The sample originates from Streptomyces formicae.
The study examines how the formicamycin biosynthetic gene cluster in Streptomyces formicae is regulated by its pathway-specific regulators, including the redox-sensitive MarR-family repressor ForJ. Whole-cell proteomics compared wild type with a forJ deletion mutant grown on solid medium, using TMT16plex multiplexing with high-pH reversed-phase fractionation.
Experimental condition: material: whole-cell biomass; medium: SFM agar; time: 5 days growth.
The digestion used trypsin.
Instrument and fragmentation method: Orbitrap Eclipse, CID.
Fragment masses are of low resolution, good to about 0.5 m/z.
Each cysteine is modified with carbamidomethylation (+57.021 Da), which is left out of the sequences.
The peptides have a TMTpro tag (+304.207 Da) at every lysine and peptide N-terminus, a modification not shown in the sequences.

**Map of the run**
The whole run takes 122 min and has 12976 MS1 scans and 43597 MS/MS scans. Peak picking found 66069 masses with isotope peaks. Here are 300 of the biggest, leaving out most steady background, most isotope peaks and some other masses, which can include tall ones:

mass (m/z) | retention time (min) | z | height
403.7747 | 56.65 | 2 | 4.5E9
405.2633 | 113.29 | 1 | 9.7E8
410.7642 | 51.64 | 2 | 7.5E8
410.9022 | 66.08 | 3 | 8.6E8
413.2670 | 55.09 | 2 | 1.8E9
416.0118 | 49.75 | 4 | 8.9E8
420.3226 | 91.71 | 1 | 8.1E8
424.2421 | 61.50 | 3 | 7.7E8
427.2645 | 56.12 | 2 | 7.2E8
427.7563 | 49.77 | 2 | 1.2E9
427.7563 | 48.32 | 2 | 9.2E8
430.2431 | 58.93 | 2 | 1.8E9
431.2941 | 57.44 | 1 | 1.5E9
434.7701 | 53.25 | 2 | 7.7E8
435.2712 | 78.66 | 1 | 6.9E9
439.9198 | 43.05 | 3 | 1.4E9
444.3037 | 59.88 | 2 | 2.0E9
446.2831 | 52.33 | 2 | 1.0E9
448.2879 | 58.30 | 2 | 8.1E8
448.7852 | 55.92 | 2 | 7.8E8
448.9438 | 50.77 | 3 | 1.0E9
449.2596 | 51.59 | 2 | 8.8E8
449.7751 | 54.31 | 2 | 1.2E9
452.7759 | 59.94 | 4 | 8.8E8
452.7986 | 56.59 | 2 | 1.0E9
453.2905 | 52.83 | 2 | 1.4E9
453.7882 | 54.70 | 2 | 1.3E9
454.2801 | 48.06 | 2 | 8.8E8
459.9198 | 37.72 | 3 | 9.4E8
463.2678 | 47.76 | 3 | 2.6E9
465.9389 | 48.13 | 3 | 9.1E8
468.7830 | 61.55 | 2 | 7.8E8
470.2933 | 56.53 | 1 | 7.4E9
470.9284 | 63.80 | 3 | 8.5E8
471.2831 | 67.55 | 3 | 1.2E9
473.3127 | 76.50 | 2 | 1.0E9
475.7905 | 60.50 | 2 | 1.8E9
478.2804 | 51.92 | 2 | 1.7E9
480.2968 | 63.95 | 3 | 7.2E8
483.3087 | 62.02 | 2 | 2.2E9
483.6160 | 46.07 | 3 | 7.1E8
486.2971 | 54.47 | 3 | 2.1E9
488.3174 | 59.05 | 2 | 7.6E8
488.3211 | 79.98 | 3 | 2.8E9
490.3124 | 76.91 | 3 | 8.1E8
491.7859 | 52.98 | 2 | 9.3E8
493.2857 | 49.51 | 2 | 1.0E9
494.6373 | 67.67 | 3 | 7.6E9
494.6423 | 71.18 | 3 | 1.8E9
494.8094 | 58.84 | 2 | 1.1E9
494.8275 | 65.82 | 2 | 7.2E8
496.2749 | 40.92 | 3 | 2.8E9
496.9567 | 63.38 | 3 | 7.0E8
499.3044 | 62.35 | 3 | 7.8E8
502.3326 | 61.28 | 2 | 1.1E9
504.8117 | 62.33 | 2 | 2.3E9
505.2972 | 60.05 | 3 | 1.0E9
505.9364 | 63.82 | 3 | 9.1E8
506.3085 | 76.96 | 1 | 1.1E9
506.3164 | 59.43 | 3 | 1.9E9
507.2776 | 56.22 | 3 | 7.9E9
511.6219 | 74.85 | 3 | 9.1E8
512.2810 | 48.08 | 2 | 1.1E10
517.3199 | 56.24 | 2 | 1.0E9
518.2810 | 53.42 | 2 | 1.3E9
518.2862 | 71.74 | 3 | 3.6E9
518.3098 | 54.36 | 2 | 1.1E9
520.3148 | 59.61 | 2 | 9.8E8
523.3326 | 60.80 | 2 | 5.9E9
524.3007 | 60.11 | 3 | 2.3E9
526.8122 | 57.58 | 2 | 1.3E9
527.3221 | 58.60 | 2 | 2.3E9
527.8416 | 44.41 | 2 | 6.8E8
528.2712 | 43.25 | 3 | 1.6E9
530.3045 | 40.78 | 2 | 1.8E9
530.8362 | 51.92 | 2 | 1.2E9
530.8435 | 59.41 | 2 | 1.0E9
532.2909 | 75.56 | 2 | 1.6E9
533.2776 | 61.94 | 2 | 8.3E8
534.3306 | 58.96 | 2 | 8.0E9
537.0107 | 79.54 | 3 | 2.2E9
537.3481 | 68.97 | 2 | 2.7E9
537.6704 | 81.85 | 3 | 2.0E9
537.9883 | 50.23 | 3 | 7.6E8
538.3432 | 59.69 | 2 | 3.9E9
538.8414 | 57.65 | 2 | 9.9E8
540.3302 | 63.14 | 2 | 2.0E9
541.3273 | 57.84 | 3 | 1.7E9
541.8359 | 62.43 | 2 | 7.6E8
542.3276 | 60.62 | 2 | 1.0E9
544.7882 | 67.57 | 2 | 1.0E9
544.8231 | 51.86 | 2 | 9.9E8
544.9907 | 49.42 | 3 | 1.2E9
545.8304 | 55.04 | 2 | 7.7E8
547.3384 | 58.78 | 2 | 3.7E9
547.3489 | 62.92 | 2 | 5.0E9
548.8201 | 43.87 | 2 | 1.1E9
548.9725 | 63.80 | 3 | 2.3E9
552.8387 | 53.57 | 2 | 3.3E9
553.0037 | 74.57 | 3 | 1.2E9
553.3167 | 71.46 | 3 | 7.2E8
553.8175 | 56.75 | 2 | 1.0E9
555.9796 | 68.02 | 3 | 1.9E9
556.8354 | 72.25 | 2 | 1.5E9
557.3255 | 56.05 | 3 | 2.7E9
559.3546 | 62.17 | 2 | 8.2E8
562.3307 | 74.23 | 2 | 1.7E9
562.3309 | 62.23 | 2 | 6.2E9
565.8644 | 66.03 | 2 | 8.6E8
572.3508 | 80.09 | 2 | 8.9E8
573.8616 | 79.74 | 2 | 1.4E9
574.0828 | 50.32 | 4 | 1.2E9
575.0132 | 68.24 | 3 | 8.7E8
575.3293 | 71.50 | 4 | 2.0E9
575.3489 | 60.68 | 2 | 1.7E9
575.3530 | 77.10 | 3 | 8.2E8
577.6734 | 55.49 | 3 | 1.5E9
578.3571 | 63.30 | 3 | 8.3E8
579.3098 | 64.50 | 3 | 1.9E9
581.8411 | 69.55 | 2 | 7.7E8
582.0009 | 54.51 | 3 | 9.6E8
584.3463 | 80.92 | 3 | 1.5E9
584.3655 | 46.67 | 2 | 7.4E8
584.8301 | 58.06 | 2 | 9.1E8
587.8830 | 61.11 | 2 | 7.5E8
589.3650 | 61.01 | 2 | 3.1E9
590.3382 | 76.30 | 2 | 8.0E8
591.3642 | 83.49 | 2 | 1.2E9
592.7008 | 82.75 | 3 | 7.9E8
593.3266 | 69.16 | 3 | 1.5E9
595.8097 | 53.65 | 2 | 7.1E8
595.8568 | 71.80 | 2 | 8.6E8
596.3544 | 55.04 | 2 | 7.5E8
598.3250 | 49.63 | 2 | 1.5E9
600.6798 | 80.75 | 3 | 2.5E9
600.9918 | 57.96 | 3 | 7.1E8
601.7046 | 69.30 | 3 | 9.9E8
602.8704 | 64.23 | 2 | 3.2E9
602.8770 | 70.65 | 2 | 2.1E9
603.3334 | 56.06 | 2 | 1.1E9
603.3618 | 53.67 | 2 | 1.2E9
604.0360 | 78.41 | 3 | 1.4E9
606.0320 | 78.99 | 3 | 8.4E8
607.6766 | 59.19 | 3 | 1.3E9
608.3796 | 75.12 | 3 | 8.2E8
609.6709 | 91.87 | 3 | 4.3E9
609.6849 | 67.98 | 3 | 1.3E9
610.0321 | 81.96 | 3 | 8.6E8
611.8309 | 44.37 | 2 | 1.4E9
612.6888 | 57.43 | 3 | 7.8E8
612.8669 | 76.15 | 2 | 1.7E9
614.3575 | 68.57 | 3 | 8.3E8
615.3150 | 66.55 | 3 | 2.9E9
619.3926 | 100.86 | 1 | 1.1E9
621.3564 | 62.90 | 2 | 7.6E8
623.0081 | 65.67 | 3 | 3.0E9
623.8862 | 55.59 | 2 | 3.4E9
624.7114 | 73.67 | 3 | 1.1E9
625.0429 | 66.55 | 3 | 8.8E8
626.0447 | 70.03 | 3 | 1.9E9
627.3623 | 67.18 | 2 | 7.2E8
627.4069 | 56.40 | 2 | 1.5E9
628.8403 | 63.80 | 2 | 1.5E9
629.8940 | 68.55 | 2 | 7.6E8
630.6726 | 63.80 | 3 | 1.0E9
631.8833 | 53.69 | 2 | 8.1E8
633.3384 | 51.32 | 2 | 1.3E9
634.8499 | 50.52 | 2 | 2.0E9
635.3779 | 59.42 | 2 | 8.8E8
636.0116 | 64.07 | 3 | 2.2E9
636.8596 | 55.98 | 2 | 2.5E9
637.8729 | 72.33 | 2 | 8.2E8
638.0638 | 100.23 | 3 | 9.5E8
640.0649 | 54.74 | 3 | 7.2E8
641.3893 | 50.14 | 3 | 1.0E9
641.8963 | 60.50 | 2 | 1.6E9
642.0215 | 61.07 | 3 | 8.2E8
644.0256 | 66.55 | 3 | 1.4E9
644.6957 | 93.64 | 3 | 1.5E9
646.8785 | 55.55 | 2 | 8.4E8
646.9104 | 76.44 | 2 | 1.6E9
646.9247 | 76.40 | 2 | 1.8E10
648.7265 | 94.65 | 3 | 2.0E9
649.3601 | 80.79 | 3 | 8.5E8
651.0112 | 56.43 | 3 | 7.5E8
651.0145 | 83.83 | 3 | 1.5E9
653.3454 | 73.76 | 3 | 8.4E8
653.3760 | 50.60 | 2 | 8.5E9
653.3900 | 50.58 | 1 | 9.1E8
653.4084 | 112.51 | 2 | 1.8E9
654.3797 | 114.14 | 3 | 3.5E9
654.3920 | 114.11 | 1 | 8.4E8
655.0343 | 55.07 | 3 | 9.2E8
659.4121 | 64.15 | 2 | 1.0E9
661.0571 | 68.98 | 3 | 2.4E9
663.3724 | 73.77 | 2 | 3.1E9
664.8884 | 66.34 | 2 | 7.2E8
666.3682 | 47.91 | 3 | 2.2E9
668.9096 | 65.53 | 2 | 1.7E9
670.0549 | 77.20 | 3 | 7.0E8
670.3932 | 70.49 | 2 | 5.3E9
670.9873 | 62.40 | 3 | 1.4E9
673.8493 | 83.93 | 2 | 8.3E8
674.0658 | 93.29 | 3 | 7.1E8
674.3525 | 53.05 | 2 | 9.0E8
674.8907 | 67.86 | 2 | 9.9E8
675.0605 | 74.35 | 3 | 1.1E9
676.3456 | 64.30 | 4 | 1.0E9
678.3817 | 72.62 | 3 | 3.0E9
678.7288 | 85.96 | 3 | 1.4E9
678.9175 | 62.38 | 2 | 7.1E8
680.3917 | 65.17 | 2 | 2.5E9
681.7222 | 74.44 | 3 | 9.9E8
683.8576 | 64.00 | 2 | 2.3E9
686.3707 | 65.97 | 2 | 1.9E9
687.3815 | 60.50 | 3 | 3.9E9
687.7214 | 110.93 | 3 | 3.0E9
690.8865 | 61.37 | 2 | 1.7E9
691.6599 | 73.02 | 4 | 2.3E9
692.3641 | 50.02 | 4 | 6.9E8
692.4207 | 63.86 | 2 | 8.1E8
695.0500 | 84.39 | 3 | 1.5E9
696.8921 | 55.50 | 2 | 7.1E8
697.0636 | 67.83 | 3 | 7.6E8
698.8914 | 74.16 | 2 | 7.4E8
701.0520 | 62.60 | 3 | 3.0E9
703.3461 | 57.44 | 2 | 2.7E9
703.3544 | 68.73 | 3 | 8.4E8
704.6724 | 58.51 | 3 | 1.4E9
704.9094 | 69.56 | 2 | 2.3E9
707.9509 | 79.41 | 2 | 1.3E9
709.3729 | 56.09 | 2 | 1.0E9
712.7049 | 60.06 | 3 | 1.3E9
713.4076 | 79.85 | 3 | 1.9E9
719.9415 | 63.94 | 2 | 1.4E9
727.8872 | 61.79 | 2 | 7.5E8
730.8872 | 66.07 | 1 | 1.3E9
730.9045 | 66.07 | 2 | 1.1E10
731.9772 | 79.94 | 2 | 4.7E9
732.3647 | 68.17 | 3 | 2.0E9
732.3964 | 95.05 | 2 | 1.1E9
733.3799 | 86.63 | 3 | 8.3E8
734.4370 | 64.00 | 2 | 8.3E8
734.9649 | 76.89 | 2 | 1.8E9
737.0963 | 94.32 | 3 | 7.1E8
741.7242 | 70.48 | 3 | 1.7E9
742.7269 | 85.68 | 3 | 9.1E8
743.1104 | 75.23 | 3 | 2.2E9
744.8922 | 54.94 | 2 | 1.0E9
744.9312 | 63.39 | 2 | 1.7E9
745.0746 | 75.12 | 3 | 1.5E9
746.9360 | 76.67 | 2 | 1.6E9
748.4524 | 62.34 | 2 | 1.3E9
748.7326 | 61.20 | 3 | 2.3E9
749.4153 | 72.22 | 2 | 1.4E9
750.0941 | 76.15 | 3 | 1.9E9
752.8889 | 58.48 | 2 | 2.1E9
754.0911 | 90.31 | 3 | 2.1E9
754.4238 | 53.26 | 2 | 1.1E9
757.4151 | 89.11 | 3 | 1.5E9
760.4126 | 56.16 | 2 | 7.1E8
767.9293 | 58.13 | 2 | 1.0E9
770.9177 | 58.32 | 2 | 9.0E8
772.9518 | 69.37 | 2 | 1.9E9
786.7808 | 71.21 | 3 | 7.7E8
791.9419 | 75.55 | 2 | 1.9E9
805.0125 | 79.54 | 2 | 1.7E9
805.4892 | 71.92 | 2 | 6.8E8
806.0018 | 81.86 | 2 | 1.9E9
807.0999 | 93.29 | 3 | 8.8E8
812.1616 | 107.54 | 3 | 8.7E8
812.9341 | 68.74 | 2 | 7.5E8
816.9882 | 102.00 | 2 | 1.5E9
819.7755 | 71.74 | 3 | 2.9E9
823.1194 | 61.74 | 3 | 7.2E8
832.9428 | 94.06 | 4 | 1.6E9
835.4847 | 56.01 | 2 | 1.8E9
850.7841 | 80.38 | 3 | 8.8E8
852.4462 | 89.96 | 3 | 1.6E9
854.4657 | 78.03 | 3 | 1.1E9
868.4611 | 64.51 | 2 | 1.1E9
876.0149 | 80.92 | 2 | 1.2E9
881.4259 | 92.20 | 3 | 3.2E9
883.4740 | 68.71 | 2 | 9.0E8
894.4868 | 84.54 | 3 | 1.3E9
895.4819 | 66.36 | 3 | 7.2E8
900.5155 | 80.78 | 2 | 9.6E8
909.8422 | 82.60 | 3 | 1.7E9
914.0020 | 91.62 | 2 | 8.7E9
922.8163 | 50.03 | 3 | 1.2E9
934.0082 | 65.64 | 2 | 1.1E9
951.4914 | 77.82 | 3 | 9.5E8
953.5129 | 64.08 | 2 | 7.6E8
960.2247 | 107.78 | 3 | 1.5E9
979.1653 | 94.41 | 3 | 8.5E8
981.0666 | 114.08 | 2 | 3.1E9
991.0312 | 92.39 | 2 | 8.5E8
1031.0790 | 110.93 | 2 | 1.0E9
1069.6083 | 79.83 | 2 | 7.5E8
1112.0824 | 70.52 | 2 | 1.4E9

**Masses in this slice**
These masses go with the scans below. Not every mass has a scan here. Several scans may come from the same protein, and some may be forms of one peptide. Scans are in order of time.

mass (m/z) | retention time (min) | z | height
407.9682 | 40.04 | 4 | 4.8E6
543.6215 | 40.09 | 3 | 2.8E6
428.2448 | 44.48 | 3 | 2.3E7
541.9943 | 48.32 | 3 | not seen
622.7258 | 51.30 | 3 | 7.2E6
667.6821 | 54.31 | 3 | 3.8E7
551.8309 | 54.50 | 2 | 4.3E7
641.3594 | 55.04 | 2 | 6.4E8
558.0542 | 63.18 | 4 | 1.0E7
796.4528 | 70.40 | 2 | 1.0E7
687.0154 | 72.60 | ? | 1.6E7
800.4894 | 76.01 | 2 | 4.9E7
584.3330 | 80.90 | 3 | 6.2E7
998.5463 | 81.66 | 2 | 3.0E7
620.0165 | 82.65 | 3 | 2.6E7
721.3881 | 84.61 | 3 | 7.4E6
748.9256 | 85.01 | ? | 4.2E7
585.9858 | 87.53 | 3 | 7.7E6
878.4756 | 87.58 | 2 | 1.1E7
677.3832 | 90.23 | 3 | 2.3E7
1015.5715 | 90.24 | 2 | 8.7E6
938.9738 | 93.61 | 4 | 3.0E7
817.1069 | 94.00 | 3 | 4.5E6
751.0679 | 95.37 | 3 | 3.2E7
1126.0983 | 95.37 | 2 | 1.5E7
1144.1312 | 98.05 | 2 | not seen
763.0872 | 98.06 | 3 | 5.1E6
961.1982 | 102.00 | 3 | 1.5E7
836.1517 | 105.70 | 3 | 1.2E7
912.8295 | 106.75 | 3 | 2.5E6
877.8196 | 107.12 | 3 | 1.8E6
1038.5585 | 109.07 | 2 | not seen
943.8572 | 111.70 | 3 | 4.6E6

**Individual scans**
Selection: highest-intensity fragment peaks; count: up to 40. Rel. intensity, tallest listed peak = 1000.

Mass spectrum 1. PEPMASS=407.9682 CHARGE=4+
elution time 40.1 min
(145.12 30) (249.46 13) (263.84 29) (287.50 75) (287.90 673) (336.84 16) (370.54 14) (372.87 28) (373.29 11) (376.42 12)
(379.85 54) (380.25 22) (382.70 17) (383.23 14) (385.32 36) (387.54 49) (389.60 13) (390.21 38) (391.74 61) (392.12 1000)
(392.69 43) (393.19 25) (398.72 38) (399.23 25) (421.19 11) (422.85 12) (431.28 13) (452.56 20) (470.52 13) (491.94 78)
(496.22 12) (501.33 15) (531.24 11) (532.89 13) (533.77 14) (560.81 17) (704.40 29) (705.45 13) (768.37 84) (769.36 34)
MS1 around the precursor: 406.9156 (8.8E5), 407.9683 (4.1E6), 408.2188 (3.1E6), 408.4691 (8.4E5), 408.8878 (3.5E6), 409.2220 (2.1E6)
Annotation: y6 = 768.37, y6 iso1 = 769.36
Putative peptide: RREDFEAM(ox)VR (confidence 90%)

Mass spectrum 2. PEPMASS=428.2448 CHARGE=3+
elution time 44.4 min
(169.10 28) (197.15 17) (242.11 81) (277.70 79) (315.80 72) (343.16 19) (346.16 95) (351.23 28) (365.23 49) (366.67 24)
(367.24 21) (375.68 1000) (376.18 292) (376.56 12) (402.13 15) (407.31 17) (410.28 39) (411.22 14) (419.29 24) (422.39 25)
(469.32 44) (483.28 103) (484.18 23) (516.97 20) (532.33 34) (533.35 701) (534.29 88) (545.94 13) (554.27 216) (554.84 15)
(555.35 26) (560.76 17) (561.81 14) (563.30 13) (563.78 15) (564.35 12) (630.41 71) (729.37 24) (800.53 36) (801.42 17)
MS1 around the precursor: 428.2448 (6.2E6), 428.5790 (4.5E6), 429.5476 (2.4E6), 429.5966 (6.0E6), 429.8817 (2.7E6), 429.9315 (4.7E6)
Annotation: y3 +GNR = 346.16, y4 +H = 483.28, y4(2+) = 242.11, y5 +A = 554.27, y5(2+) = 277.70, y7(2+) +PV = 375.68, b2 +LD = 533.35, b3 +P = 630.41, b4 +V = 729.37, b4(2+) = 365.23, b5 +A = 800.53, b6(2+) +H = 469.32, precursor-H2O(3+) = 422.39, y4 iso1 = 484.18, b2 iso1 = 534.29, b5 iso1 = 801.42
Putative peptide: LDPVAHGNR (confidence 99%)

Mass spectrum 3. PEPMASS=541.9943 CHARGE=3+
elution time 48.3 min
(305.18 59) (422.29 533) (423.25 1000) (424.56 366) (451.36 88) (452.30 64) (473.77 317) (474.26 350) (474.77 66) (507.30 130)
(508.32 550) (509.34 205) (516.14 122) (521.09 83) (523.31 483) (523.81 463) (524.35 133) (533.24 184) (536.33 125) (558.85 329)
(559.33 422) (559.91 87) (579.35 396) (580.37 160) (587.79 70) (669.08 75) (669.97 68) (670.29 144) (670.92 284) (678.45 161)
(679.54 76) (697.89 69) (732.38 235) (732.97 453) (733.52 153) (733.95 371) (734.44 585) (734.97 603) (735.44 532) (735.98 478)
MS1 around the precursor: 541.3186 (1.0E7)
Annotation: y1 +K = 451.36, y2 +G = 508.32, y3 +A = 579.35, y4 +V = 678.45, b6(2+) = 474.26, b7(2+) +V = 523.31, b8(2+) +A = 558.85, b9(2+) +G = 587.79, precursor-H2O(3+) = 536.33, y2 iso1 = 509.34, y3 iso1 = 580.37, y4 iso1 = 679.54
Putative peptide: REEVAGVAGK (confidence 40%) or RGEVAEVAGK (confidence 30%)
The fragments do not clearly separate these candidates.

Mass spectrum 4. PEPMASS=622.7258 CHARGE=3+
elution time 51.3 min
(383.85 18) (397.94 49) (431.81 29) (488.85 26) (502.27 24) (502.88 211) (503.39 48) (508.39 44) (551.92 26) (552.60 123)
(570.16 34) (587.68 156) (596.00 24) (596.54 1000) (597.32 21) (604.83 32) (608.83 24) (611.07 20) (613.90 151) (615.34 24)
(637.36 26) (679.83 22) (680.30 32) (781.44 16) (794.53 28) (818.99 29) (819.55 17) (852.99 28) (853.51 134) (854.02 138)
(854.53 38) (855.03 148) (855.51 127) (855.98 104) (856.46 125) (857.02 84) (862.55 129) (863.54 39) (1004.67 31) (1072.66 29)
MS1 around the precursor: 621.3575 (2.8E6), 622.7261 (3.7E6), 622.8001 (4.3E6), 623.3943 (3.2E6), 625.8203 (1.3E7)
Annotation: y2 +GK = 508.39, y3 +E = 637.36, y5 +PQ = 862.55, y5(2+) = 431.81, y7 +PL = 1072.66, b2 +GK = 794.53, b2(2+) = 397.94, b4 +PL = 1004.67, b4(2+) = 502.88, b6(2+) +PQ = 615.34
Putative peptide: GKPLPQEGK (confidence 65%)

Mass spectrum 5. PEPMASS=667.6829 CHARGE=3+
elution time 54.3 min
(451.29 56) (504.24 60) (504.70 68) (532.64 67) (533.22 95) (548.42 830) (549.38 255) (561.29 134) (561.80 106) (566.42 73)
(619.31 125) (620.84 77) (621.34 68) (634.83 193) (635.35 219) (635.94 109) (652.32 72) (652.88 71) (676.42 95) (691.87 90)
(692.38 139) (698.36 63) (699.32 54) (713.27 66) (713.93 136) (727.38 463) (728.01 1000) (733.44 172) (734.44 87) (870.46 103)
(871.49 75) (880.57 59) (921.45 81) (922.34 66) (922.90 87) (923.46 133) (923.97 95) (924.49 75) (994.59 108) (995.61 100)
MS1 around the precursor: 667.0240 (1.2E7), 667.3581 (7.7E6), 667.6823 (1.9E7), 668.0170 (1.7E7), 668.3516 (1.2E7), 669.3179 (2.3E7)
Annotation: y1 +K = 451.29, y2 +P = 548.42, y3 +A = 619.31, y4 +G = 676.42, y5 +G = 733.44, y6 +F = 880.57, y8 +GG = 994.59, y9(2+) +H = 566.42, y11(2+) +AT = 652.32, b3 +DYD = 698.36, b5 +AT = 870.46, b6(2+) +H = 504.24, b7(2+) +G = 533.22, b8(2+) +G = 561.29, b9(2+) +F = 634.83, b11(2+) +GG = 691.87, b12(2+) +A = 727.38, y2 iso1 = 549.38, y5 iso1 = 734.44
Putative peptide: DYDATHGGFGGAPK (confidence 99%)

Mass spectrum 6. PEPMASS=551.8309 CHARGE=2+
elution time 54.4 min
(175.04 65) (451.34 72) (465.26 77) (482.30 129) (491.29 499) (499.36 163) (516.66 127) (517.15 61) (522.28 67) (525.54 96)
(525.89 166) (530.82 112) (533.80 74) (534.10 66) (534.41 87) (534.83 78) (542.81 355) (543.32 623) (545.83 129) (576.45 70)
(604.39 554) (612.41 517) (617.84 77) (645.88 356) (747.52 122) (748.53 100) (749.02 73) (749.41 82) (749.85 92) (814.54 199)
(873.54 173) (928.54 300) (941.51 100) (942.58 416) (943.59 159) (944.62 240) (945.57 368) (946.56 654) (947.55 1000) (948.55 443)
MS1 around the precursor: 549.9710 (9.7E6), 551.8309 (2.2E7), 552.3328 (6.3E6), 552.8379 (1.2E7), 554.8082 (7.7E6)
Annotation: y1 +R = 175.04, y4 +PLN = 499.36, y5 +L = 612.41, b2 +GE = 491.29, b3 +L = 604.39, b5 +PL = 814.54, b6 +N = 928.54, y4-NH3 = 482.30, a3 = 576.45, precursor-H2O(2+) = 543.32
Putative peptide: GELPLNR (confidence 90%)

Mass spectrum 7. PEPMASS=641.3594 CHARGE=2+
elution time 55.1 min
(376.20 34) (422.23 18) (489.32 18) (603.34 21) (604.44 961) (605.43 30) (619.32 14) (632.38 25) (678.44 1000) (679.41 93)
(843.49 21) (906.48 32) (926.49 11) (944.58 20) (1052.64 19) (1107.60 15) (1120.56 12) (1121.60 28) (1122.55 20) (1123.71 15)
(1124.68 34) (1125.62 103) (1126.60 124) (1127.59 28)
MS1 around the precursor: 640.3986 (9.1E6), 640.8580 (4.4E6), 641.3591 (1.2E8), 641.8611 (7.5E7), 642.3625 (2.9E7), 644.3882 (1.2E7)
Annotation: y6 = 678.44, y8 +ID = 906.48, b1 +A = 376.20, b2 +I = 489.32, b3 +D = 604.44, b6 +PAA = 843.49, b7 +T = 944.58, b8 +Y = 1107.60, y3-NH3 = 422.23, b7-H2O = 926.49, precursor-H2O(2+) = 632.38, b3 iso1 = 605.43, y6 iso1 = 679.41
Putative peptide: AIDPAATYR (confidence 99%)

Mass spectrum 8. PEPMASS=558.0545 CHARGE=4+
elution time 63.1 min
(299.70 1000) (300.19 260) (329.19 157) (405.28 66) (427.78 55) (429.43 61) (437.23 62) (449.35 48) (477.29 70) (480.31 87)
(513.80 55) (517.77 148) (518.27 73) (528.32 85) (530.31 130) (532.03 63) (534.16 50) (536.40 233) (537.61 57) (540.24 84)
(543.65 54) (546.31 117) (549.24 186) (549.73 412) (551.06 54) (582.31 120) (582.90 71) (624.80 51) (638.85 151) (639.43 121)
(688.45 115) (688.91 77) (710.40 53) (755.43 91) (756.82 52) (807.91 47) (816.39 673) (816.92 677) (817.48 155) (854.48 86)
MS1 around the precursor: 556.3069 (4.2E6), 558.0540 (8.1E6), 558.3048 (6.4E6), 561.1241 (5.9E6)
Annotation: y3 +PGR = 329.19, y5(2+) +LR = 299.70, y8(2+) +SPD = 449.35, y9(2+) +H = 517.77, y10(2+) +E = 582.31, y11(2+) +L = 638.85, y12(2+) +V = 688.45, b4 = 755.43, b5 +V = 854.48, b10(2+) = 710.40, b12(2+) +PD = 816.39
Putative peptide: EGTYVVLEHSPDLRPGR (confidence 99%)

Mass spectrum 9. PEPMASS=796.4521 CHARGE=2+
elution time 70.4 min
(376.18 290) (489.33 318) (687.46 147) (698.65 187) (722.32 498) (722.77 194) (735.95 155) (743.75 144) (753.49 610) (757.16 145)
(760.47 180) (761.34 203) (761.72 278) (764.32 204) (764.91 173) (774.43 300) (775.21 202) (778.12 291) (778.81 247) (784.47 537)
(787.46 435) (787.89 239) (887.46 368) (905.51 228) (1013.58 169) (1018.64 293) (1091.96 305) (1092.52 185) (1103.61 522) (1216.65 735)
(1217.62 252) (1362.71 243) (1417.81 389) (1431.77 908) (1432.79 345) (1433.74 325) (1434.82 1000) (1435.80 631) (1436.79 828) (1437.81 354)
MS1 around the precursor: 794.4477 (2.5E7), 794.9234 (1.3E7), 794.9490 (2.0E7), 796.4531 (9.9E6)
Annotation: y8 = 887.46, y10 +SE = 1103.61, y11 +L = 1216.65, b1 +A = 376.18, b2 +L = 489.33, b6 = 905.51, b7 +L = 1018.64, b11 = 1417.81, y6 or b4-H2O = 687.46, precursor-H2O(2+) = 787.46
Putative peptide: ALSETVLAQAER (confidence 99%)

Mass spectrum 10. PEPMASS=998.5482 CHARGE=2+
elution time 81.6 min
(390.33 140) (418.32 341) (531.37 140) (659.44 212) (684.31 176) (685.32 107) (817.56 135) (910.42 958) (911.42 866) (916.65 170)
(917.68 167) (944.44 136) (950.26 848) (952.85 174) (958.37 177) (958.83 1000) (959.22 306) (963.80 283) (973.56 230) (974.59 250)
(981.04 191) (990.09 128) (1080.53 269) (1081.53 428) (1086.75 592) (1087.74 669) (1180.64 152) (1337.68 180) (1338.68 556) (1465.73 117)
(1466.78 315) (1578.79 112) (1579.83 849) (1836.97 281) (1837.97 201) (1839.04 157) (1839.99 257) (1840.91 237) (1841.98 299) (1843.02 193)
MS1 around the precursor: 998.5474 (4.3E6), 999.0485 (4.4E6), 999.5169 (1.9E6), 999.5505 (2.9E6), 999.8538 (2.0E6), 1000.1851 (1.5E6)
Annotation: y6 = 684.31, y8 +PE = 910.42, y10 +GI = 1080.53, y13 +GTV = 1337.68, y14 +Q = 1465.73, y15 +L = 1578.79, b1 +I = 418.32, b2 +L = 531.37, b3 +Q = 659.44, b5 +GT = 817.56, b6 +V = 916.65, b7 +G = 973.56, b8 +I = 1086.75, a1 = 390.33
Putative peptide: ILQGTVGIPETGGMYR (confidence 80%) or ILQGSIGIPETGGMYR (confidence 20%)
The fragments do not clearly separate these candidates.

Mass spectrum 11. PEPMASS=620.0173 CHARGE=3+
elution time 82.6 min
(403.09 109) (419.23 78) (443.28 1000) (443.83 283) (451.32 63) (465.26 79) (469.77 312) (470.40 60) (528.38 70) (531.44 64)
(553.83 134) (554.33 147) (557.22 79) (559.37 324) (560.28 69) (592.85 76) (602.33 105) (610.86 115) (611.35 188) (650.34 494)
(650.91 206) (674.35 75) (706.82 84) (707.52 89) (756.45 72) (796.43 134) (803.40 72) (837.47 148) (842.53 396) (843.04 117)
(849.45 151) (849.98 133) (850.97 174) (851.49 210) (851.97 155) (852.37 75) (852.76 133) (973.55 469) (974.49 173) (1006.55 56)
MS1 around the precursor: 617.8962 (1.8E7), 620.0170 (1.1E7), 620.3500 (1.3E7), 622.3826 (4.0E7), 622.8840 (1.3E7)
Annotation: y5 = 559.37, y6 +D = 674.35, y7 +E = 803.40, y9 +AV = 973.55, b5(2+) = 443.28, b7(2+) +AV = 528.38, b8(2+) +E = 592.85, b9(2+) +D = 650.34, b10(2+) +L = 706.82, b11(2+) +V = 756.45, b13(2+) +GD = 842.53, y5 iso1 = 560.28, y9 iso1 = 974.49
Putative peptide: RLPVDAVEDLVGDR (confidence 99%)

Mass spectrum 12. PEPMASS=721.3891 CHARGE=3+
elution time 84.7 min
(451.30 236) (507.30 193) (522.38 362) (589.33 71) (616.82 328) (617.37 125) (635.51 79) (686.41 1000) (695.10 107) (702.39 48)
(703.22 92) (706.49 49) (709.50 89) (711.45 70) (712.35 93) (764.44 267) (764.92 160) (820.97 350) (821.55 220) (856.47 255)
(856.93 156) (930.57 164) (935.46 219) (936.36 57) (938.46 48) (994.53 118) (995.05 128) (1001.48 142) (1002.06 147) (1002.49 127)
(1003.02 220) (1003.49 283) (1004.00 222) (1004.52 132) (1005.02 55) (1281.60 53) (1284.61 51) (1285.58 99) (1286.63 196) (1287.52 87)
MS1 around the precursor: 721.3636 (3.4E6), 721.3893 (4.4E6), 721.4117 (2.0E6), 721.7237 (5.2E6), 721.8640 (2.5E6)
Annotation: y10(2+) = 616.82, b3 +GQV = 589.33, b6 +LLD = 930.57, b7(2+) +L = 522.38, b15(2+) = 994.53
Putative peptide: GQVLLDLCGAEEELRR (confidence 90%)

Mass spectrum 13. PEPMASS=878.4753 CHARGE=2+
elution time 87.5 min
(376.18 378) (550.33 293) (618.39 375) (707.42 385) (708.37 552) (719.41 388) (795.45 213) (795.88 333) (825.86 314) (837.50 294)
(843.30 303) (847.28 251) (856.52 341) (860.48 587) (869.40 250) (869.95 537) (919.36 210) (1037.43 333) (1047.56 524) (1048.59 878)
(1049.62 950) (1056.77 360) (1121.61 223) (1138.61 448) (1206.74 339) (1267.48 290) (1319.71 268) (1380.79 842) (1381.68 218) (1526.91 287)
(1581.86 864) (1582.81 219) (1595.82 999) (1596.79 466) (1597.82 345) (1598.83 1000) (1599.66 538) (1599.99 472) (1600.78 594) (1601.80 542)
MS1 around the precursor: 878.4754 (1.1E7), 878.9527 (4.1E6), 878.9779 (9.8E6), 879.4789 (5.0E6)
Annotation: y4 = 550.33, y7 +GTE = 837.50, y9 +SL = 1037.43, y10 +T = 1138.61, y11 +E = 1267.48, y12 +L = 1380.79, b1 +A = 376.18, b3 +LE = 618.39, b4 +T = 719.41, b6 +SL = 919.36, b9 +GTE = 1206.74, b10 +L = 1319.71, b12 +FD = 1581.86, y10-NH3 = 1121.61, precursor-H2O(2+) = 869.40, y12 iso1 = 1381.68, b12 iso1 = 1582.81
Putative peptide: ALETSLGTELFDR (confidence 99%)

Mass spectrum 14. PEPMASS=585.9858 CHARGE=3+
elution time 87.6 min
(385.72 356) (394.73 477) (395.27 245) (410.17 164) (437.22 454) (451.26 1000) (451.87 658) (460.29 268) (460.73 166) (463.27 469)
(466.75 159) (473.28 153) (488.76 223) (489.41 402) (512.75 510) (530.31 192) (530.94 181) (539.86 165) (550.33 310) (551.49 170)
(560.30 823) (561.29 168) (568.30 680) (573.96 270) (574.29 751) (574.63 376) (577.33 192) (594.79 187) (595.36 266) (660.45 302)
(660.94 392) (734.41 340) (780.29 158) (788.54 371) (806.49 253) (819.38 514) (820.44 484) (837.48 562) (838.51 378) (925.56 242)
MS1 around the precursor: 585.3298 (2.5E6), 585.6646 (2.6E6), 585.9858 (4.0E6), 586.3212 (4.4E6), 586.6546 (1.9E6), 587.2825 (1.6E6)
Annotation: y3 +FDR = 437.22, y4 +L = 550.33, y6 +TE = 780.29, y7 +G = 837.48, b2 +AL = 489.41, b5 +ETS = 806.49, b6(2+) +L = 460.29, b7(2+) +G = 488.76, b10(2+) +TEL = 660.45, b11(2+) +F = 734.41, y8-H2O(2+) = 466.75, b6-H2O(2+) = 451.26, b8-H2O(2+) = 530.31, y7 iso1 = 838.51
Putative peptide: ALETSLGTELFDR (confidence 99%)

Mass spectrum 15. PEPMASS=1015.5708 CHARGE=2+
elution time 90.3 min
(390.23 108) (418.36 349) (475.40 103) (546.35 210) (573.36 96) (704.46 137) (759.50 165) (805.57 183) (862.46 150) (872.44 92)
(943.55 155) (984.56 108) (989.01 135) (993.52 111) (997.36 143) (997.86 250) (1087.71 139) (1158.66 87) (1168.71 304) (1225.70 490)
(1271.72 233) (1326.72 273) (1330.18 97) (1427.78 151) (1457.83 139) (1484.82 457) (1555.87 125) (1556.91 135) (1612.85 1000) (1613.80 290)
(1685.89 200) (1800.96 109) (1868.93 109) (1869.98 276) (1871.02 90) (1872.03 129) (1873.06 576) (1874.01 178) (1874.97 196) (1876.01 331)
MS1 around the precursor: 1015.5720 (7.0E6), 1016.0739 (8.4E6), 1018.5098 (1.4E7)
Annotation: y5 = 573.36, y6 +W = 759.50, y7 +L = 872.44, y8 +A = 943.55, y11 +PGA = 1168.71, y12 +G = 1225.70, y13 +T = 1326.72, y14 +T = 1427.78, y15 +G = 1484.82, y16 +A = 1555.87, y17 +G = 1612.85, b1 +I = 418.36, b2 +G = 475.40, b3 +A = 546.35, b5 +GT = 704.46, b6 +T = 805.57, b7 +G = 862.46, b10 +PGA = 1087.71, b11 +A = 1158.66, b12 +L = 1271.72, b13 +W = 1457.83, b14 +V = 1556.91, b15 +E = 1685.89, a1 = 390.23, y17 iso1 = 1613.80
Putative peptide: IGAGTTGPGAALWVEGLR (confidence 99%)

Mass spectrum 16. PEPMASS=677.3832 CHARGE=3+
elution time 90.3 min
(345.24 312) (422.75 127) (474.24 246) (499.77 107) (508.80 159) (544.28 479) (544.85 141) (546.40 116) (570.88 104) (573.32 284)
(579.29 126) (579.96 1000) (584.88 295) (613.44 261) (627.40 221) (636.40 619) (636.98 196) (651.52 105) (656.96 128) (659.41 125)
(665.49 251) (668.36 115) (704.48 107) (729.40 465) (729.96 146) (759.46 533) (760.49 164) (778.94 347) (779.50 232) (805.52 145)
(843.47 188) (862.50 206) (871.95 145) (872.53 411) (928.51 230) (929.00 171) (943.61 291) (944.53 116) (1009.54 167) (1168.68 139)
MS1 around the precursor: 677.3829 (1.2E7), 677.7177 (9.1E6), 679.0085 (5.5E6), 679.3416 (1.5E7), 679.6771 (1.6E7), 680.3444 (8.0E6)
Same neutral mass as scan 15, in a different charge state and at about the same time. Shared peaks include that scan's b5, b6, b7, y5, y6, y7, y8 and y11.
Annotation: y3 +GLR = 345.24, y4 +E = 474.24, y5 +V = 573.32, y6 +W = 759.46, y7 +L = 872.53, y8 +A = 943.61, y11 +PGA = 1168.68, y11(2+) = 584.88, y12(2+) +G = 613.44, b3 +IGA = 546.40, b5 +GT = 704.48, b6 +T = 805.52, b7 +G = 862.50, b9(2+) +PG = 508.80, b10(2+) +A = 544.28, b11(2+) +A = 579.96, b12(2+) +L = 636.40, b13(2+) +W = 729.40, b15(2+) +VE = 843.47, b16(2+) +G = 871.95, b17(2+) +L = 928.51, b11-H2O(2+) = 570.88, b12-H2O(2+) = 627.40, y6 iso1 = 760.49, y8 iso1 = 944.53
Putative peptide: IGAGTTGPGAALWVEGLR (confidence 99%)

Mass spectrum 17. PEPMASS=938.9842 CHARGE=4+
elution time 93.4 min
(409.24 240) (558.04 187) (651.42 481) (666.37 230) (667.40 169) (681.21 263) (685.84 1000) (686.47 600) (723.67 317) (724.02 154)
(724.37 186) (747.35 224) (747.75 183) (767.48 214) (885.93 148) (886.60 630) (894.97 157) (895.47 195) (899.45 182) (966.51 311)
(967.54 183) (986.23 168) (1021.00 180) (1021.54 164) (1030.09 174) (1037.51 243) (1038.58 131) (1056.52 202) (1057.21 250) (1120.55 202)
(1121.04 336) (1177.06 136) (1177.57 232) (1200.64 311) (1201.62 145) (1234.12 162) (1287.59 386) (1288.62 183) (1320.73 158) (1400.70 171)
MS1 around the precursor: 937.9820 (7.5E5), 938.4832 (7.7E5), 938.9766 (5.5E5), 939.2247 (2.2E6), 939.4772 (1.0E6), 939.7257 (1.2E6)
Annotation: y3 +PHR = 409.24, y6 +GAE = 666.37, y7 +T = 767.48, y8 +Q = 895.47, y9 +A = 966.51, y10 +A = 1037.51, y11 +Y = 1200.64, y12 +S = 1287.59, y13 +L = 1400.70, b3 +RPQ = 686.47, b7(2+) = 558.04, b10(2+) +NAA = 685.84, b14(2+) = 899.45, b17(2+) +TAA = 1021.00, b18(2+) +A = 1056.52, b20(2+) +GA = 1121.04, b21(2+) +L = 1177.57, b22(2+) +L = 1234.12, y9 iso1 = 967.54, y10 iso1 = 1038.58, y11 iso1 = 1201.62, y12 iso1 = 1288.62
Putative peptide: RPQDPTDNAAPSGWTAAAGALLSYAAQTGAEPHR (confidence 90%)

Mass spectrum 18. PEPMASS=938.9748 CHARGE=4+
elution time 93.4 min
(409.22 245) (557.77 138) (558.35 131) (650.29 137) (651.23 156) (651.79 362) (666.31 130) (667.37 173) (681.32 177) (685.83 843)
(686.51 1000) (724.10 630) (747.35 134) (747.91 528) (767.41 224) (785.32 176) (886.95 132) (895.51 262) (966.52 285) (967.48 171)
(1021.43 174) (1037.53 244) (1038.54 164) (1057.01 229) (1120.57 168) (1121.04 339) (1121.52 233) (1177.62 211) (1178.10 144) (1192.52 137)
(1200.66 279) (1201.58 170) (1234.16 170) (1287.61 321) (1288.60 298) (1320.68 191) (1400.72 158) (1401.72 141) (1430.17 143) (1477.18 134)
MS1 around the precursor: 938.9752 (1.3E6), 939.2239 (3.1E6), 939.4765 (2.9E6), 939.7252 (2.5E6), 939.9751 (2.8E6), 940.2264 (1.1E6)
The same precursor as scan 17 and at about the same time. The peaks in common include that scan's y3, y6, y7, y8, y9, y10, y12 and y13.
Annotation: y3 +PHR = 409.22, y6 +GAE = 666.31, y7 +T = 767.41, y8 +Q = 895.51, y9 +A = 966.52, y10 +A = 1037.53, y12 +SY = 1287.61, y13 +L = 1400.72, y24(2+) = 1192.52, y30(2+) = 1477.18, b3 +RPQ = 686.51, b7(2+) = 557.77, b9(2+) +NA = 650.29, b10(2+) +A = 685.83, b17(2+) = 1021.43, b18(2+) +A = 1057.01, b20(2+) +GA = 1121.04, b26(2+) = 1430.17, y11 or a8 = 1200.66, y9 iso1 = 967.48, y10 iso1 = 1038.54, y12 iso1 = 1288.60, y13 iso1 = 1401.72
Putative peptide: RPQDPTDNAAPSGWTAAAGALLSYAAQTGAEPHR (confidence 99%)

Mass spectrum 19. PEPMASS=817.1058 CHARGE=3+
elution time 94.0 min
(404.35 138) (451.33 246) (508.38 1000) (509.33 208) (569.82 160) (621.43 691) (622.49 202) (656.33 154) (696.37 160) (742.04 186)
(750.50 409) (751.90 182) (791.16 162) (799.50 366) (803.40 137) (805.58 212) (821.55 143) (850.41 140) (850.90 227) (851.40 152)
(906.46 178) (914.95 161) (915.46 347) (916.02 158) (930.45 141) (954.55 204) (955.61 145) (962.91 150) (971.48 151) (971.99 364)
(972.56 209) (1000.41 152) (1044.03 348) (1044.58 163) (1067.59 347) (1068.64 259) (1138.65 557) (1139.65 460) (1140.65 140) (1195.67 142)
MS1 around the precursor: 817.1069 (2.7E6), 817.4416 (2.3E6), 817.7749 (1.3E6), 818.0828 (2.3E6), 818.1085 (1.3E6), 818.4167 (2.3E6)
Annotation: y1 +K = 451.33, y2 +G = 508.38, y3 +L = 621.43, y4 +E = 750.50, y5 +A = 821.55, y8 +DGF = 1140.65, y11(2+) +GGG = 656.33, b1 +V = 404.35, b6 = 954.55, b7 +L = 1067.59, b8 +A = 1138.65, b9 +G = 1195.67, b15(2+) = 850.90, b16(2+) +E = 914.95, b17(2+) +L = 971.48, y2 iso1 = 509.33, y3 iso1 = 622.49, b6 iso1 = 955.61, b7 iso1 = 1068.64, b8 iso1 = 1139.65
Putative peptide: VAMNSFLAGGGDGFAELGK (confidence 99%)

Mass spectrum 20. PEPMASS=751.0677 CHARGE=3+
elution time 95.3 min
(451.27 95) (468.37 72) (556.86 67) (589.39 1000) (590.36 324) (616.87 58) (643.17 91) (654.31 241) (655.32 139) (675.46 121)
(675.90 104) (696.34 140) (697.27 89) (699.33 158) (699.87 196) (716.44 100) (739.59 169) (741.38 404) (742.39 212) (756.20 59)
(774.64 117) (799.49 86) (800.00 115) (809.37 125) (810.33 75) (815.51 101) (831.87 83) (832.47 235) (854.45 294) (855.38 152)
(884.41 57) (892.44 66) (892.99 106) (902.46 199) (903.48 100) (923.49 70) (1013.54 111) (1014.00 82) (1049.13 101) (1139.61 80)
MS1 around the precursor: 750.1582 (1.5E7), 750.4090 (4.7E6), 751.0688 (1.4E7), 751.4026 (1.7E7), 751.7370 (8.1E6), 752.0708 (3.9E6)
Annotation: y4 = 468.37, y6 +DA = 654.31, y7 +S = 741.38, y8 +I = 854.45, y11 +GDL = 1139.61, y13(2+) +PL = 675.46, y16(2+) +PES = 831.87, b4 = 589.39, b6 +PE = 815.51, b7 +S = 902.46, b9(2+) +PL = 556.86, b11(2+) +GD = 643.17, b12(2+) +L = 699.87, b13(2+) +I = 756.20, b14(2+) +S = 799.49, b16(2+) +DA = 892.44, b18(2+) +QL = 1013.54, y4-NH3 = 451.27, b7-H2O = 884.41, b4 iso1 = 590.36, y7 iso1 = 742.39, y8 iso1 = 855.38, b7 iso1 = 903.48
Putative peptide: GAGVPESPLGDLISDAQLAH (confidence 90%)

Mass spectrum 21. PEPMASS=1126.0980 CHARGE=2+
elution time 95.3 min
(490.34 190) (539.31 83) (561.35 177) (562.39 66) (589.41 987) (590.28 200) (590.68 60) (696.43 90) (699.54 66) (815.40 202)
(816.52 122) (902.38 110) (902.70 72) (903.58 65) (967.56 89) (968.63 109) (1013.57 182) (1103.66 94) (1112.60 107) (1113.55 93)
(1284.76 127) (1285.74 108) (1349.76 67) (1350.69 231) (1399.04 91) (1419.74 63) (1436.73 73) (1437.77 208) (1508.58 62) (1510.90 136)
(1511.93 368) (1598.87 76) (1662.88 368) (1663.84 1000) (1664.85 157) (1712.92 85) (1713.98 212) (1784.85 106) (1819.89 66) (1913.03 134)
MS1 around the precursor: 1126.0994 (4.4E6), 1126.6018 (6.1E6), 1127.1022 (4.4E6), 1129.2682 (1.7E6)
Same neutral mass as scan 20, in a different charge state and at about the same time. The peaks in common include scan 20's b4, b6 and b7.
Annotation: y5 = 539.31, y9 = 967.56, y13 = 1349.76, y14 +S = 1436.73, y16 +PE = 1662.88, b3 +GAG = 490.34, b4 +V = 589.41, b6 +PE = 815.40, b7 +S = 902.38, b9 +PL = 1112.60, b11 +GD = 1284.76, b13 +LI = 1510.90, b15 +SD = 1712.92, y14-NH3 = 1419.74, a4 or y11-H2O(2+) = 561.35, b4 iso1 = 590.28, b6 iso1 = 816.52, b9 iso1 = 1113.55, b11 iso1 = 1285.74
Putative peptide: GAGVPESPLGDLISDAQLAH (confidence 90%)

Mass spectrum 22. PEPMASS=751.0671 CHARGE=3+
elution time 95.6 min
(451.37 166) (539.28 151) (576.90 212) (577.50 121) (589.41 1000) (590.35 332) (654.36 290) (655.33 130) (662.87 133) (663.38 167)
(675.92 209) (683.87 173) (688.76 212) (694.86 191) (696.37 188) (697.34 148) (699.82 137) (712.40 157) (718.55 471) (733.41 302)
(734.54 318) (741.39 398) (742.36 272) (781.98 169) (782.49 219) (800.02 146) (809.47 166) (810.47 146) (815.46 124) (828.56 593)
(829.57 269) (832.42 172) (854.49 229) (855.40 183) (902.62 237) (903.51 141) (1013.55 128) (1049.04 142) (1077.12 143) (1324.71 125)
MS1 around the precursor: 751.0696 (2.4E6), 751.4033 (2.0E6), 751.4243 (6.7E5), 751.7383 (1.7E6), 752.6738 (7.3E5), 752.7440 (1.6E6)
Same precursor as scan 20 and at about the same time. Shared peaks include scan 20's b4, b6, b7, y6, y7 and y8.
Annotation: y5 = 539.28, y6 +D = 654.36, y7 +S = 741.39, y8 +I = 854.49, y16(2+) = 832.42, b4 = 589.41, b6 +PE = 815.46, b7 +S = 902.62, b4 iso1 = 590.35, y6 iso1 = 655.33, b7 iso1 = 903.51
Putative peptide: GAGVPESPLGDLISDAQLAH (confidence 90%)

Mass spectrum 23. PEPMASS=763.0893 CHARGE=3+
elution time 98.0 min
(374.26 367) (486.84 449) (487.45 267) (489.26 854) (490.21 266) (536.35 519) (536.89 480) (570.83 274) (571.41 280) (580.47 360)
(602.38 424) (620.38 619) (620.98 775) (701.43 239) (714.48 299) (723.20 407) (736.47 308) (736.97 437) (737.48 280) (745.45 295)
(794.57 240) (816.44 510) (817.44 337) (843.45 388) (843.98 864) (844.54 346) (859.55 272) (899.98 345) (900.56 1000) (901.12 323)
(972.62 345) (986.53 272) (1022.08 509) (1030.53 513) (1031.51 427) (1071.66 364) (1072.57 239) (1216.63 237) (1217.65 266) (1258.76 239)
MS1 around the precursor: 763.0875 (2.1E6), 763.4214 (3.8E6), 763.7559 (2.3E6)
Annotation: y4 = 374.26, y5 +D = 489.26, y6 +L = 602.38, y7 +V = 701.43, y8 +D = 816.44, y10 +DV = 1030.53, y12 +SV = 1216.63, b6 = 859.55, b7 +L = 972.62, b8 +V = 1071.66, b12(2+) = 736.47, b14(2+) +DV = 843.45, b15(2+) +L = 899.98, b17(2+) +DG = 986.53, b10-H2O(2+) = 620.38, y5 iso1 = 490.21, y8 iso1 = 817.44, y10 iso1 = 1031.51, b8 iso1 = 1072.57
Putative peptide: LDTPAGLVSVDVDVLDGAAR (confidence 90%)

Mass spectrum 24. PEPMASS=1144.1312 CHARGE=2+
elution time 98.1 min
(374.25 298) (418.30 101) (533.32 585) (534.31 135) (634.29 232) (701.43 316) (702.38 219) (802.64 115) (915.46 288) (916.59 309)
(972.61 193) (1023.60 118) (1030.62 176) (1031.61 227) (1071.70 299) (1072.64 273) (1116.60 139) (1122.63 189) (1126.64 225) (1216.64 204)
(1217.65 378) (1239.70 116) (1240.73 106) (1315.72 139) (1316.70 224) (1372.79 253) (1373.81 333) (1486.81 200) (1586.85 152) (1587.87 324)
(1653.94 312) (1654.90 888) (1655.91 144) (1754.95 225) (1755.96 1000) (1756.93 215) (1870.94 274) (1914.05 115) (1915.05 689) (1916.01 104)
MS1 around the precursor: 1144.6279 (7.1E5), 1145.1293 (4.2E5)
The same neutral mass as scan 23, at another charge and at about the same time. Recurring here: scan 23's b7, b8, y4, y7, y10 and y12.
Annotation: y4 = 374.25, y7 +VLD = 701.43, y9 +VD = 915.46, y10 +D = 1030.62, y12 +SV = 1216.64, y13 +V = 1315.72, y17 = 1653.94, y18 +T = 1754.95, b1 +L = 418.30, b2 +D = 533.32, b3 +T = 634.29, b5 +PA = 802.64, b7 +GL = 972.61, b8 +V = 1071.70, b11 +SVD = 1372.79, b13 +VD = 1586.85, b16 +VLD = 1914.05, b10-H2O = 1239.70, b2 iso1 = 534.31, b10-H2O iso1 = 1240.73
Putative peptide: LDTPAGLVSVDVDVLDGAAR (confidence 99%)

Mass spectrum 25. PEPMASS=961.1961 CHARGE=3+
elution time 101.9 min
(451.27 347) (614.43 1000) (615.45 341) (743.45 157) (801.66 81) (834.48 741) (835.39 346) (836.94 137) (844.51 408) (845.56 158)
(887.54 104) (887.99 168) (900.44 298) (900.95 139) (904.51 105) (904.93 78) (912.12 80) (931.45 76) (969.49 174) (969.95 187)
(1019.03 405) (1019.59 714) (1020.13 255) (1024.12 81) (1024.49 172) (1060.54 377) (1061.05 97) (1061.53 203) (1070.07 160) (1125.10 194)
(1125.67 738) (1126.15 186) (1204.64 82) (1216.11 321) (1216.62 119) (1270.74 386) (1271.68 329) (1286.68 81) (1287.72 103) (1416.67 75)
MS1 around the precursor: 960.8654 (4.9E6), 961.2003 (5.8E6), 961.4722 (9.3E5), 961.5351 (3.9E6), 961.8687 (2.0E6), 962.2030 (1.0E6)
Annotation: y1 +K = 451.27, y2 +Y = 614.43, y3 +E = 743.45, y4 +T = 844.51, y8 = 1286.68, y16(2+) = 1024.49, b5 = 834.48, b6 +P = 931.45, b7 +E = 1060.54, b9 +PL = 1270.74, b16(2+) = 969.95, b17(2+) +V = 1019.03, b18(2+) +T = 1070.07, b20(2+) +EY = 1216.11, b19-H2O(2+) = 1125.10, y2 iso1 = 615.45, b5 iso1 = 835.39, y4 iso1 = 845.56, b9 iso1 = 1271.68
Putative peptide: LDDSVPEPLPGAVTELVTEYK selected as M+1 (confidence 90%)

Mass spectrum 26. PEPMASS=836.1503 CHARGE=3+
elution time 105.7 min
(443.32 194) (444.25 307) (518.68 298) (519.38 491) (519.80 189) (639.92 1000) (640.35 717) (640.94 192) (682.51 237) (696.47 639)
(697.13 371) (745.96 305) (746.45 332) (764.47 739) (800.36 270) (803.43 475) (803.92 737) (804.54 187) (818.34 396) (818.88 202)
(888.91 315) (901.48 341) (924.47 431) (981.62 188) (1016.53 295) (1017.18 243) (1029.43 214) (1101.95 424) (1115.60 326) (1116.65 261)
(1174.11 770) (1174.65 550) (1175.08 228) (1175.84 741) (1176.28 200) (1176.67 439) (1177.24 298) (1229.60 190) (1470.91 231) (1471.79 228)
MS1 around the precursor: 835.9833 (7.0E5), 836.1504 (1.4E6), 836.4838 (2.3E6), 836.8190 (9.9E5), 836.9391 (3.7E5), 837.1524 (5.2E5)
Annotation: y9 = 901.48, y10 +D = 1016.53, y11 +V = 1115.60, y14 +ELL = 1470.91, b4(2+) = 518.68, b6(2+) +EL = 639.92, b7(2+) +L = 696.47, b8(2+) +V = 746.45, b9(2+) +D = 803.92, b11(2+) +VA = 888.91, b12(2+) +A = 924.47, y11 iso1 = 1116.65, y14 iso1 = 1471.79
Putative peptide: SKPDELLVDVAALVESGR (confidence 90%)

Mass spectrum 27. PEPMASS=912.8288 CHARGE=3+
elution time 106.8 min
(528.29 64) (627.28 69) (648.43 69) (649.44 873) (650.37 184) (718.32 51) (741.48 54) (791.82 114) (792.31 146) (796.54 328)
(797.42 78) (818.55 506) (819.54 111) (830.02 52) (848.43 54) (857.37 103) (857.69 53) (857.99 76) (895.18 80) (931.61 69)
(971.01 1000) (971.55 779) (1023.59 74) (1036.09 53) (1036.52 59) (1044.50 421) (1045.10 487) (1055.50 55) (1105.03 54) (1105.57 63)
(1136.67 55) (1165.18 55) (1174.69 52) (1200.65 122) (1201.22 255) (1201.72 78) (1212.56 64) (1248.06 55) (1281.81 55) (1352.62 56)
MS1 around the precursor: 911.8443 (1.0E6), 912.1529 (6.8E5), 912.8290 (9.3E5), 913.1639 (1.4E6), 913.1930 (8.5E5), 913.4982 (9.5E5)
Annotation: y3 +PTK = 649.44, y4 +F = 796.54, y6 +NL = 1023.59, y7 +I = 1136.67, b9 = 1281.81, b10 +A = 1352.62, b13(2+) +TFI = 857.37, b15(2+) +NL = 971.01, b16(2+) +F = 1044.50, b11-H2O(2+) = 718.32, b12-H2O(2+) = 791.82, b13-H2O(2+) = 848.43, y3 iso1 = 650.37, y4 iso1 = 797.42
Putative peptide: AEISADNEFATFINLFPTK (confidence 90%)

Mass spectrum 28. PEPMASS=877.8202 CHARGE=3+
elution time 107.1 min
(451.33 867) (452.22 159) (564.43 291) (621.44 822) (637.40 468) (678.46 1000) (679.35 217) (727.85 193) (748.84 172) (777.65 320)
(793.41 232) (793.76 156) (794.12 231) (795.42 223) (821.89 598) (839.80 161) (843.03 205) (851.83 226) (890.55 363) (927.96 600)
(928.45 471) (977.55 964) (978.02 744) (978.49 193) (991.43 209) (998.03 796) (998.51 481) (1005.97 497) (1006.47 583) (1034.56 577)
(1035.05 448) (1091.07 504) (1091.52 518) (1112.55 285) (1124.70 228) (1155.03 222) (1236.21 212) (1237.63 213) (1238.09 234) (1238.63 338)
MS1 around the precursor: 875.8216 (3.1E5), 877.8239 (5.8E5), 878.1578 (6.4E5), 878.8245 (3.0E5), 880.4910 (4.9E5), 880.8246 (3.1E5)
Annotation: y1 +K = 451.33, y2 +L = 564.43, y3 +G = 621.44, y4 +G = 678.46, y5 +V = 777.65, y17(2+) = 998.03, b7 = 1112.55, b12(2+) = 793.41, b13(2+) +G = 821.89, b15(2+) +VL = 927.96, b16(2+) +V = 977.55, b17(2+) +G = 1006.47, b18(2+) +G = 1034.56, b19(2+) +L = 1091.52, b11-H2O(2+) = 727.85, y6 or y15(2+) = 890.55, y4 iso1 = 679.35
Putative peptide: M(ox)EGVDFLDSTGLGVLVGGLK (confidence 90%)

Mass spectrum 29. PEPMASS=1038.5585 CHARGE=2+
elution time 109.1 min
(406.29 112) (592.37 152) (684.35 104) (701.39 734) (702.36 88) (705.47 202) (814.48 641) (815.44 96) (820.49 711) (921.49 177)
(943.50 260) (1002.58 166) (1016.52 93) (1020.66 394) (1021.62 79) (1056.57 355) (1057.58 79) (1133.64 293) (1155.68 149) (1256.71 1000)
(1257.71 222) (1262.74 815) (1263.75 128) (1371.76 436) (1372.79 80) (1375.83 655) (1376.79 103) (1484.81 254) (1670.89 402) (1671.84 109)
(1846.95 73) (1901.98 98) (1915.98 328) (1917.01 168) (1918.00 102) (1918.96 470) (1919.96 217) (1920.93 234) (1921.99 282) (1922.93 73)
Annotation: y5 = 701.39, y6 +L = 814.48, y7 +E = 943.50, y8 +L = 1056.57, y9 +V = 1155.68, y10 +T = 1256.71, y11 +D = 1371.76, y12 +L = 1484.81, y13 +W = 1670.89, b1 +T = 406.29, b2 +W = 592.37, b3 +L = 705.47, b4 +D = 820.49, b5 +T = 921.49, b6 +V = 1020.66, b7 +L = 1133.64, b8 +E = 1262.74, b9 +L = 1375.83, b13 = 1901.98, y5-NH3 = 684.35, b6-H2O = 1002.58, y5 iso1 = 702.36, y6 iso1 = 815.44, b6 iso1 = 1021.62, y8 iso1 = 1057.58, y10 iso1 = 1257.71, b8 iso1 = 1263.75, y11 iso1 = 1372.79, b9 iso1 = 1376.79, y13 iso1 = 1671.84
Putative peptide: TWLDTVLELPWNER (confidence 99%)

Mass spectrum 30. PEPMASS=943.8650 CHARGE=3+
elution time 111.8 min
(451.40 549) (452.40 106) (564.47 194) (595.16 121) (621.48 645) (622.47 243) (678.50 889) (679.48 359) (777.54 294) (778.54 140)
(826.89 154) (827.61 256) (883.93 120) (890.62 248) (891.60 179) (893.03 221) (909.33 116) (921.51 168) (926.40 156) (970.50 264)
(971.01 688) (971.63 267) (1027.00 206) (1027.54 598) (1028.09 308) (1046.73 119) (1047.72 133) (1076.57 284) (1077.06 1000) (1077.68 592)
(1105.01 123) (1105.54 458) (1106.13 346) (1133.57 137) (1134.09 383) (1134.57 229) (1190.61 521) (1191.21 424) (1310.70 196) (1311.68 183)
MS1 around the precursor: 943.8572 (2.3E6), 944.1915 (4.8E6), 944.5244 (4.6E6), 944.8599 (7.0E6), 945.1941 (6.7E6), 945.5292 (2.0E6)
Relative to scan 28, the neutral mass is about 198.13 Da heavier. Recurring here: scan 28's y1, y2, y3, y4 and y5. Moved by the same mass, divided by the ion's charge: scan 28's b7 to 1310.70 (b9 here), b15(2+) to 1027.00 (b17(2+) here), b16(2+) to 1077.06 (b18(2+) here), b17(2+) to 1105.54 (b19(2+) here), b18(2+) to 1133.57 (b20(2+) here).
Annotation: y1 +K = 451.40, y2 +L = 564.47, y3 +G = 621.48, y4 +G = 678.50, y5 +V = 777.54, y6 +L = 890.62, y8 +GV = 1046.73, b9 = 1310.70, b16(2+) = 970.50, b17(2+) +L = 1027.00, b18(2+) +V = 1077.06, b19(2+) +G = 1105.54, b20(2+) +G = 1133.57, b21(2+) +L = 1190.61, y7-H2O = 971.63, b13-H2O(2+) = 826.89, y1 iso1 = 452.40, y3 iso1 = 622.47, y4 iso1 = 679.48, y5 iso1 = 778.54, y6 iso1 = 891.60, b9 iso1 = 1311.68
Putative peptide: VDMEGVDFLDSTGLGVLVGGLK (confidence 90%)

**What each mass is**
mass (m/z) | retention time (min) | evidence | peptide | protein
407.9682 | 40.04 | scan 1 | RREDFEAM(ox)VR | Antibiotic biosynthesis monooxygenase domain protein (A0A291QJ06)
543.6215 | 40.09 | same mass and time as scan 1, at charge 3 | RREDFEAM(ox)VR | Antibiotic biosynthesis monooxygenase domain protein (A0A291QJ06)
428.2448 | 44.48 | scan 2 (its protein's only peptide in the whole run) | LDPVAHGNR | nuoN (rests on one peptide)
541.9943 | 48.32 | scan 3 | REEVAGVAGK (only a guess) | -
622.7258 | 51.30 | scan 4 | GKPLPQEGK (uncertain) | ABC-type polar-amino-acid transporter (A0A291QH98), if the peptide is right
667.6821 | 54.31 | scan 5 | DYDATHGGFGGAPK | Thymidylate kinase (A0A291QEJ7)
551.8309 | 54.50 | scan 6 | GELPLNR | 4-hydroxyproline epimerase (A0A291QJT1)
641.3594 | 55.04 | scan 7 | AIDPAATYR | 5'-nucleotidase (A0A291QAT5)
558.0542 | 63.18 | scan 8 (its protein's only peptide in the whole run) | EGTYVVLEHSPDLRPGR | Uncharacterized protein (A0A291Q5A4) (rests on one peptide)
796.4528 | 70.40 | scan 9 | ALSETVLAQAER | Uncharacterized protein (A0A291QIC2)
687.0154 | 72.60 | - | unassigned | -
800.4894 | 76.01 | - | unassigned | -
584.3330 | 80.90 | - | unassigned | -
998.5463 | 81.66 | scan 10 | ILQGTVGIPETGGMYR (uncertain) | Uncharacterized protein (A0A291QJF8), if the peptide is right
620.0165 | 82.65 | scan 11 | RLPVDAVEDLVGDR | Uncharacterized protein (A0A291QIC2)
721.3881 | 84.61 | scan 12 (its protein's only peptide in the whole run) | GQVLLDLCGAEEELRR | Methyltransferase (A0A291Q6S1) (rests on one peptide)
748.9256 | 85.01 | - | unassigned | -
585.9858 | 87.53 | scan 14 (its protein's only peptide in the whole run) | ALETSLGTELFDR | Transcriptional regulator, LysR family (A0A291QDN7) (rests on one peptide)
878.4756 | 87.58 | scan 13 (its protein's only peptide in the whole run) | ALETSLGTELFDR | Transcriptional regulator, LysR family (A0A291QDN7) (rests on one peptide)
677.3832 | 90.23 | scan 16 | IGAGTTGPGAALWVEGLR | lon
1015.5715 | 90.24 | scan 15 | IGAGTTGPGAALWVEGLR | lon
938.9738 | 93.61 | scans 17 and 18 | RPQDPTDNAAPSGWTAAAGALLSYAAQTGAEPHR | Thymidylate kinase (A0A291QEJ7)
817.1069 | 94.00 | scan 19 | VAMNSFLAGGGDGFAELGK | 5'-nucleotidase (A0A291QAT5)
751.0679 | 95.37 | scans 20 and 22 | GAGVPESPLGDLISDAQLAH | 5'-nucleotidase (A0A291QAT5)
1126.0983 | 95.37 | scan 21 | GAGVPESPLGDLISDAQLAH | 5'-nucleotidase (A0A291QAT5)
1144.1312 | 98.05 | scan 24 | LDTPAGLVSVDVDVLDGAAR | 4-hydroxyproline epimerase (A0A291QJT1)
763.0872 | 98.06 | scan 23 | LDTPAGLVSVDVDVLDGAAR | 4-hydroxyproline epimerase (A0A291QJT1)
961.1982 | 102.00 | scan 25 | LDDSVPEPLPGAVTELVTEYK selected as M+1 | lon
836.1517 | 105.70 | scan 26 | SKPDELLVDVAALVESGR | Uncharacterized protein (A0A291QJF8)
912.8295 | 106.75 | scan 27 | AEISADNEFATFINLFPTK | Antibiotic biosynthesis monooxygenase domain protein (A0A291QJ06)
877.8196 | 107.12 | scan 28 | M(ox)EGVDFLDSTGLGVLVGGLK | Anti-sigma factor antagonist (A0ABY3WIS6)
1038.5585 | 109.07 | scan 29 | TWLDTVLELPWNER | lon
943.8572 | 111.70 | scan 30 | VDMEGVDFLDSTGLGVLVGGLK | Anti-sigma factor antagonist (A0ABY3WIS6)

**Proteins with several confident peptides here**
- Scans 1 and 27: 2 peptides of Antibiotic biosynthesis monooxygenase domain protein (KY5_6673, A0A291QJ06). These scans cover residues 2-20 and 67-76 of its 119 residues.
- Scans 5, 17 and 18: 2 peptides of Thymidylate kinase (KY5_5111, A0A291QEJ7). These scans cover residues 191-204 and 535-568 of its 678 residues.
- Scans 6, 23 and 24: 2 peptides of 4-hydroxyproline epimerase (KY5_6953c, A0A291QJT1). These scans cover residues 119-138 and 270-276 of its 334 residues.
- Scans 7, 19, 20, 21 and 22: 3 peptides of 5'-nucleotidase (KY5_3801c, A0A291QAT5). These scans cover residues 417-436 and 546-573 of its 613 residues.
- Scans 9 and 11: 2 peptides of Uncharacterized protein (KY5_6314, A0A291QIC2). These scans cover residues 148-159 and 179-192 of its 381 residues.
- Scans 15, 16, 25 and 29: 3 peptides of Lon protease (lon, A0A291QFG1). These scans cover residues 98-136 and 296-309 of its 803 residues.
- Scans 28 and 30: 2 peptides of Anti-sigma factor antagonist (J4032_02285, A0ABY3WIS6). These scans cover residues 51-72 of its 117 residues.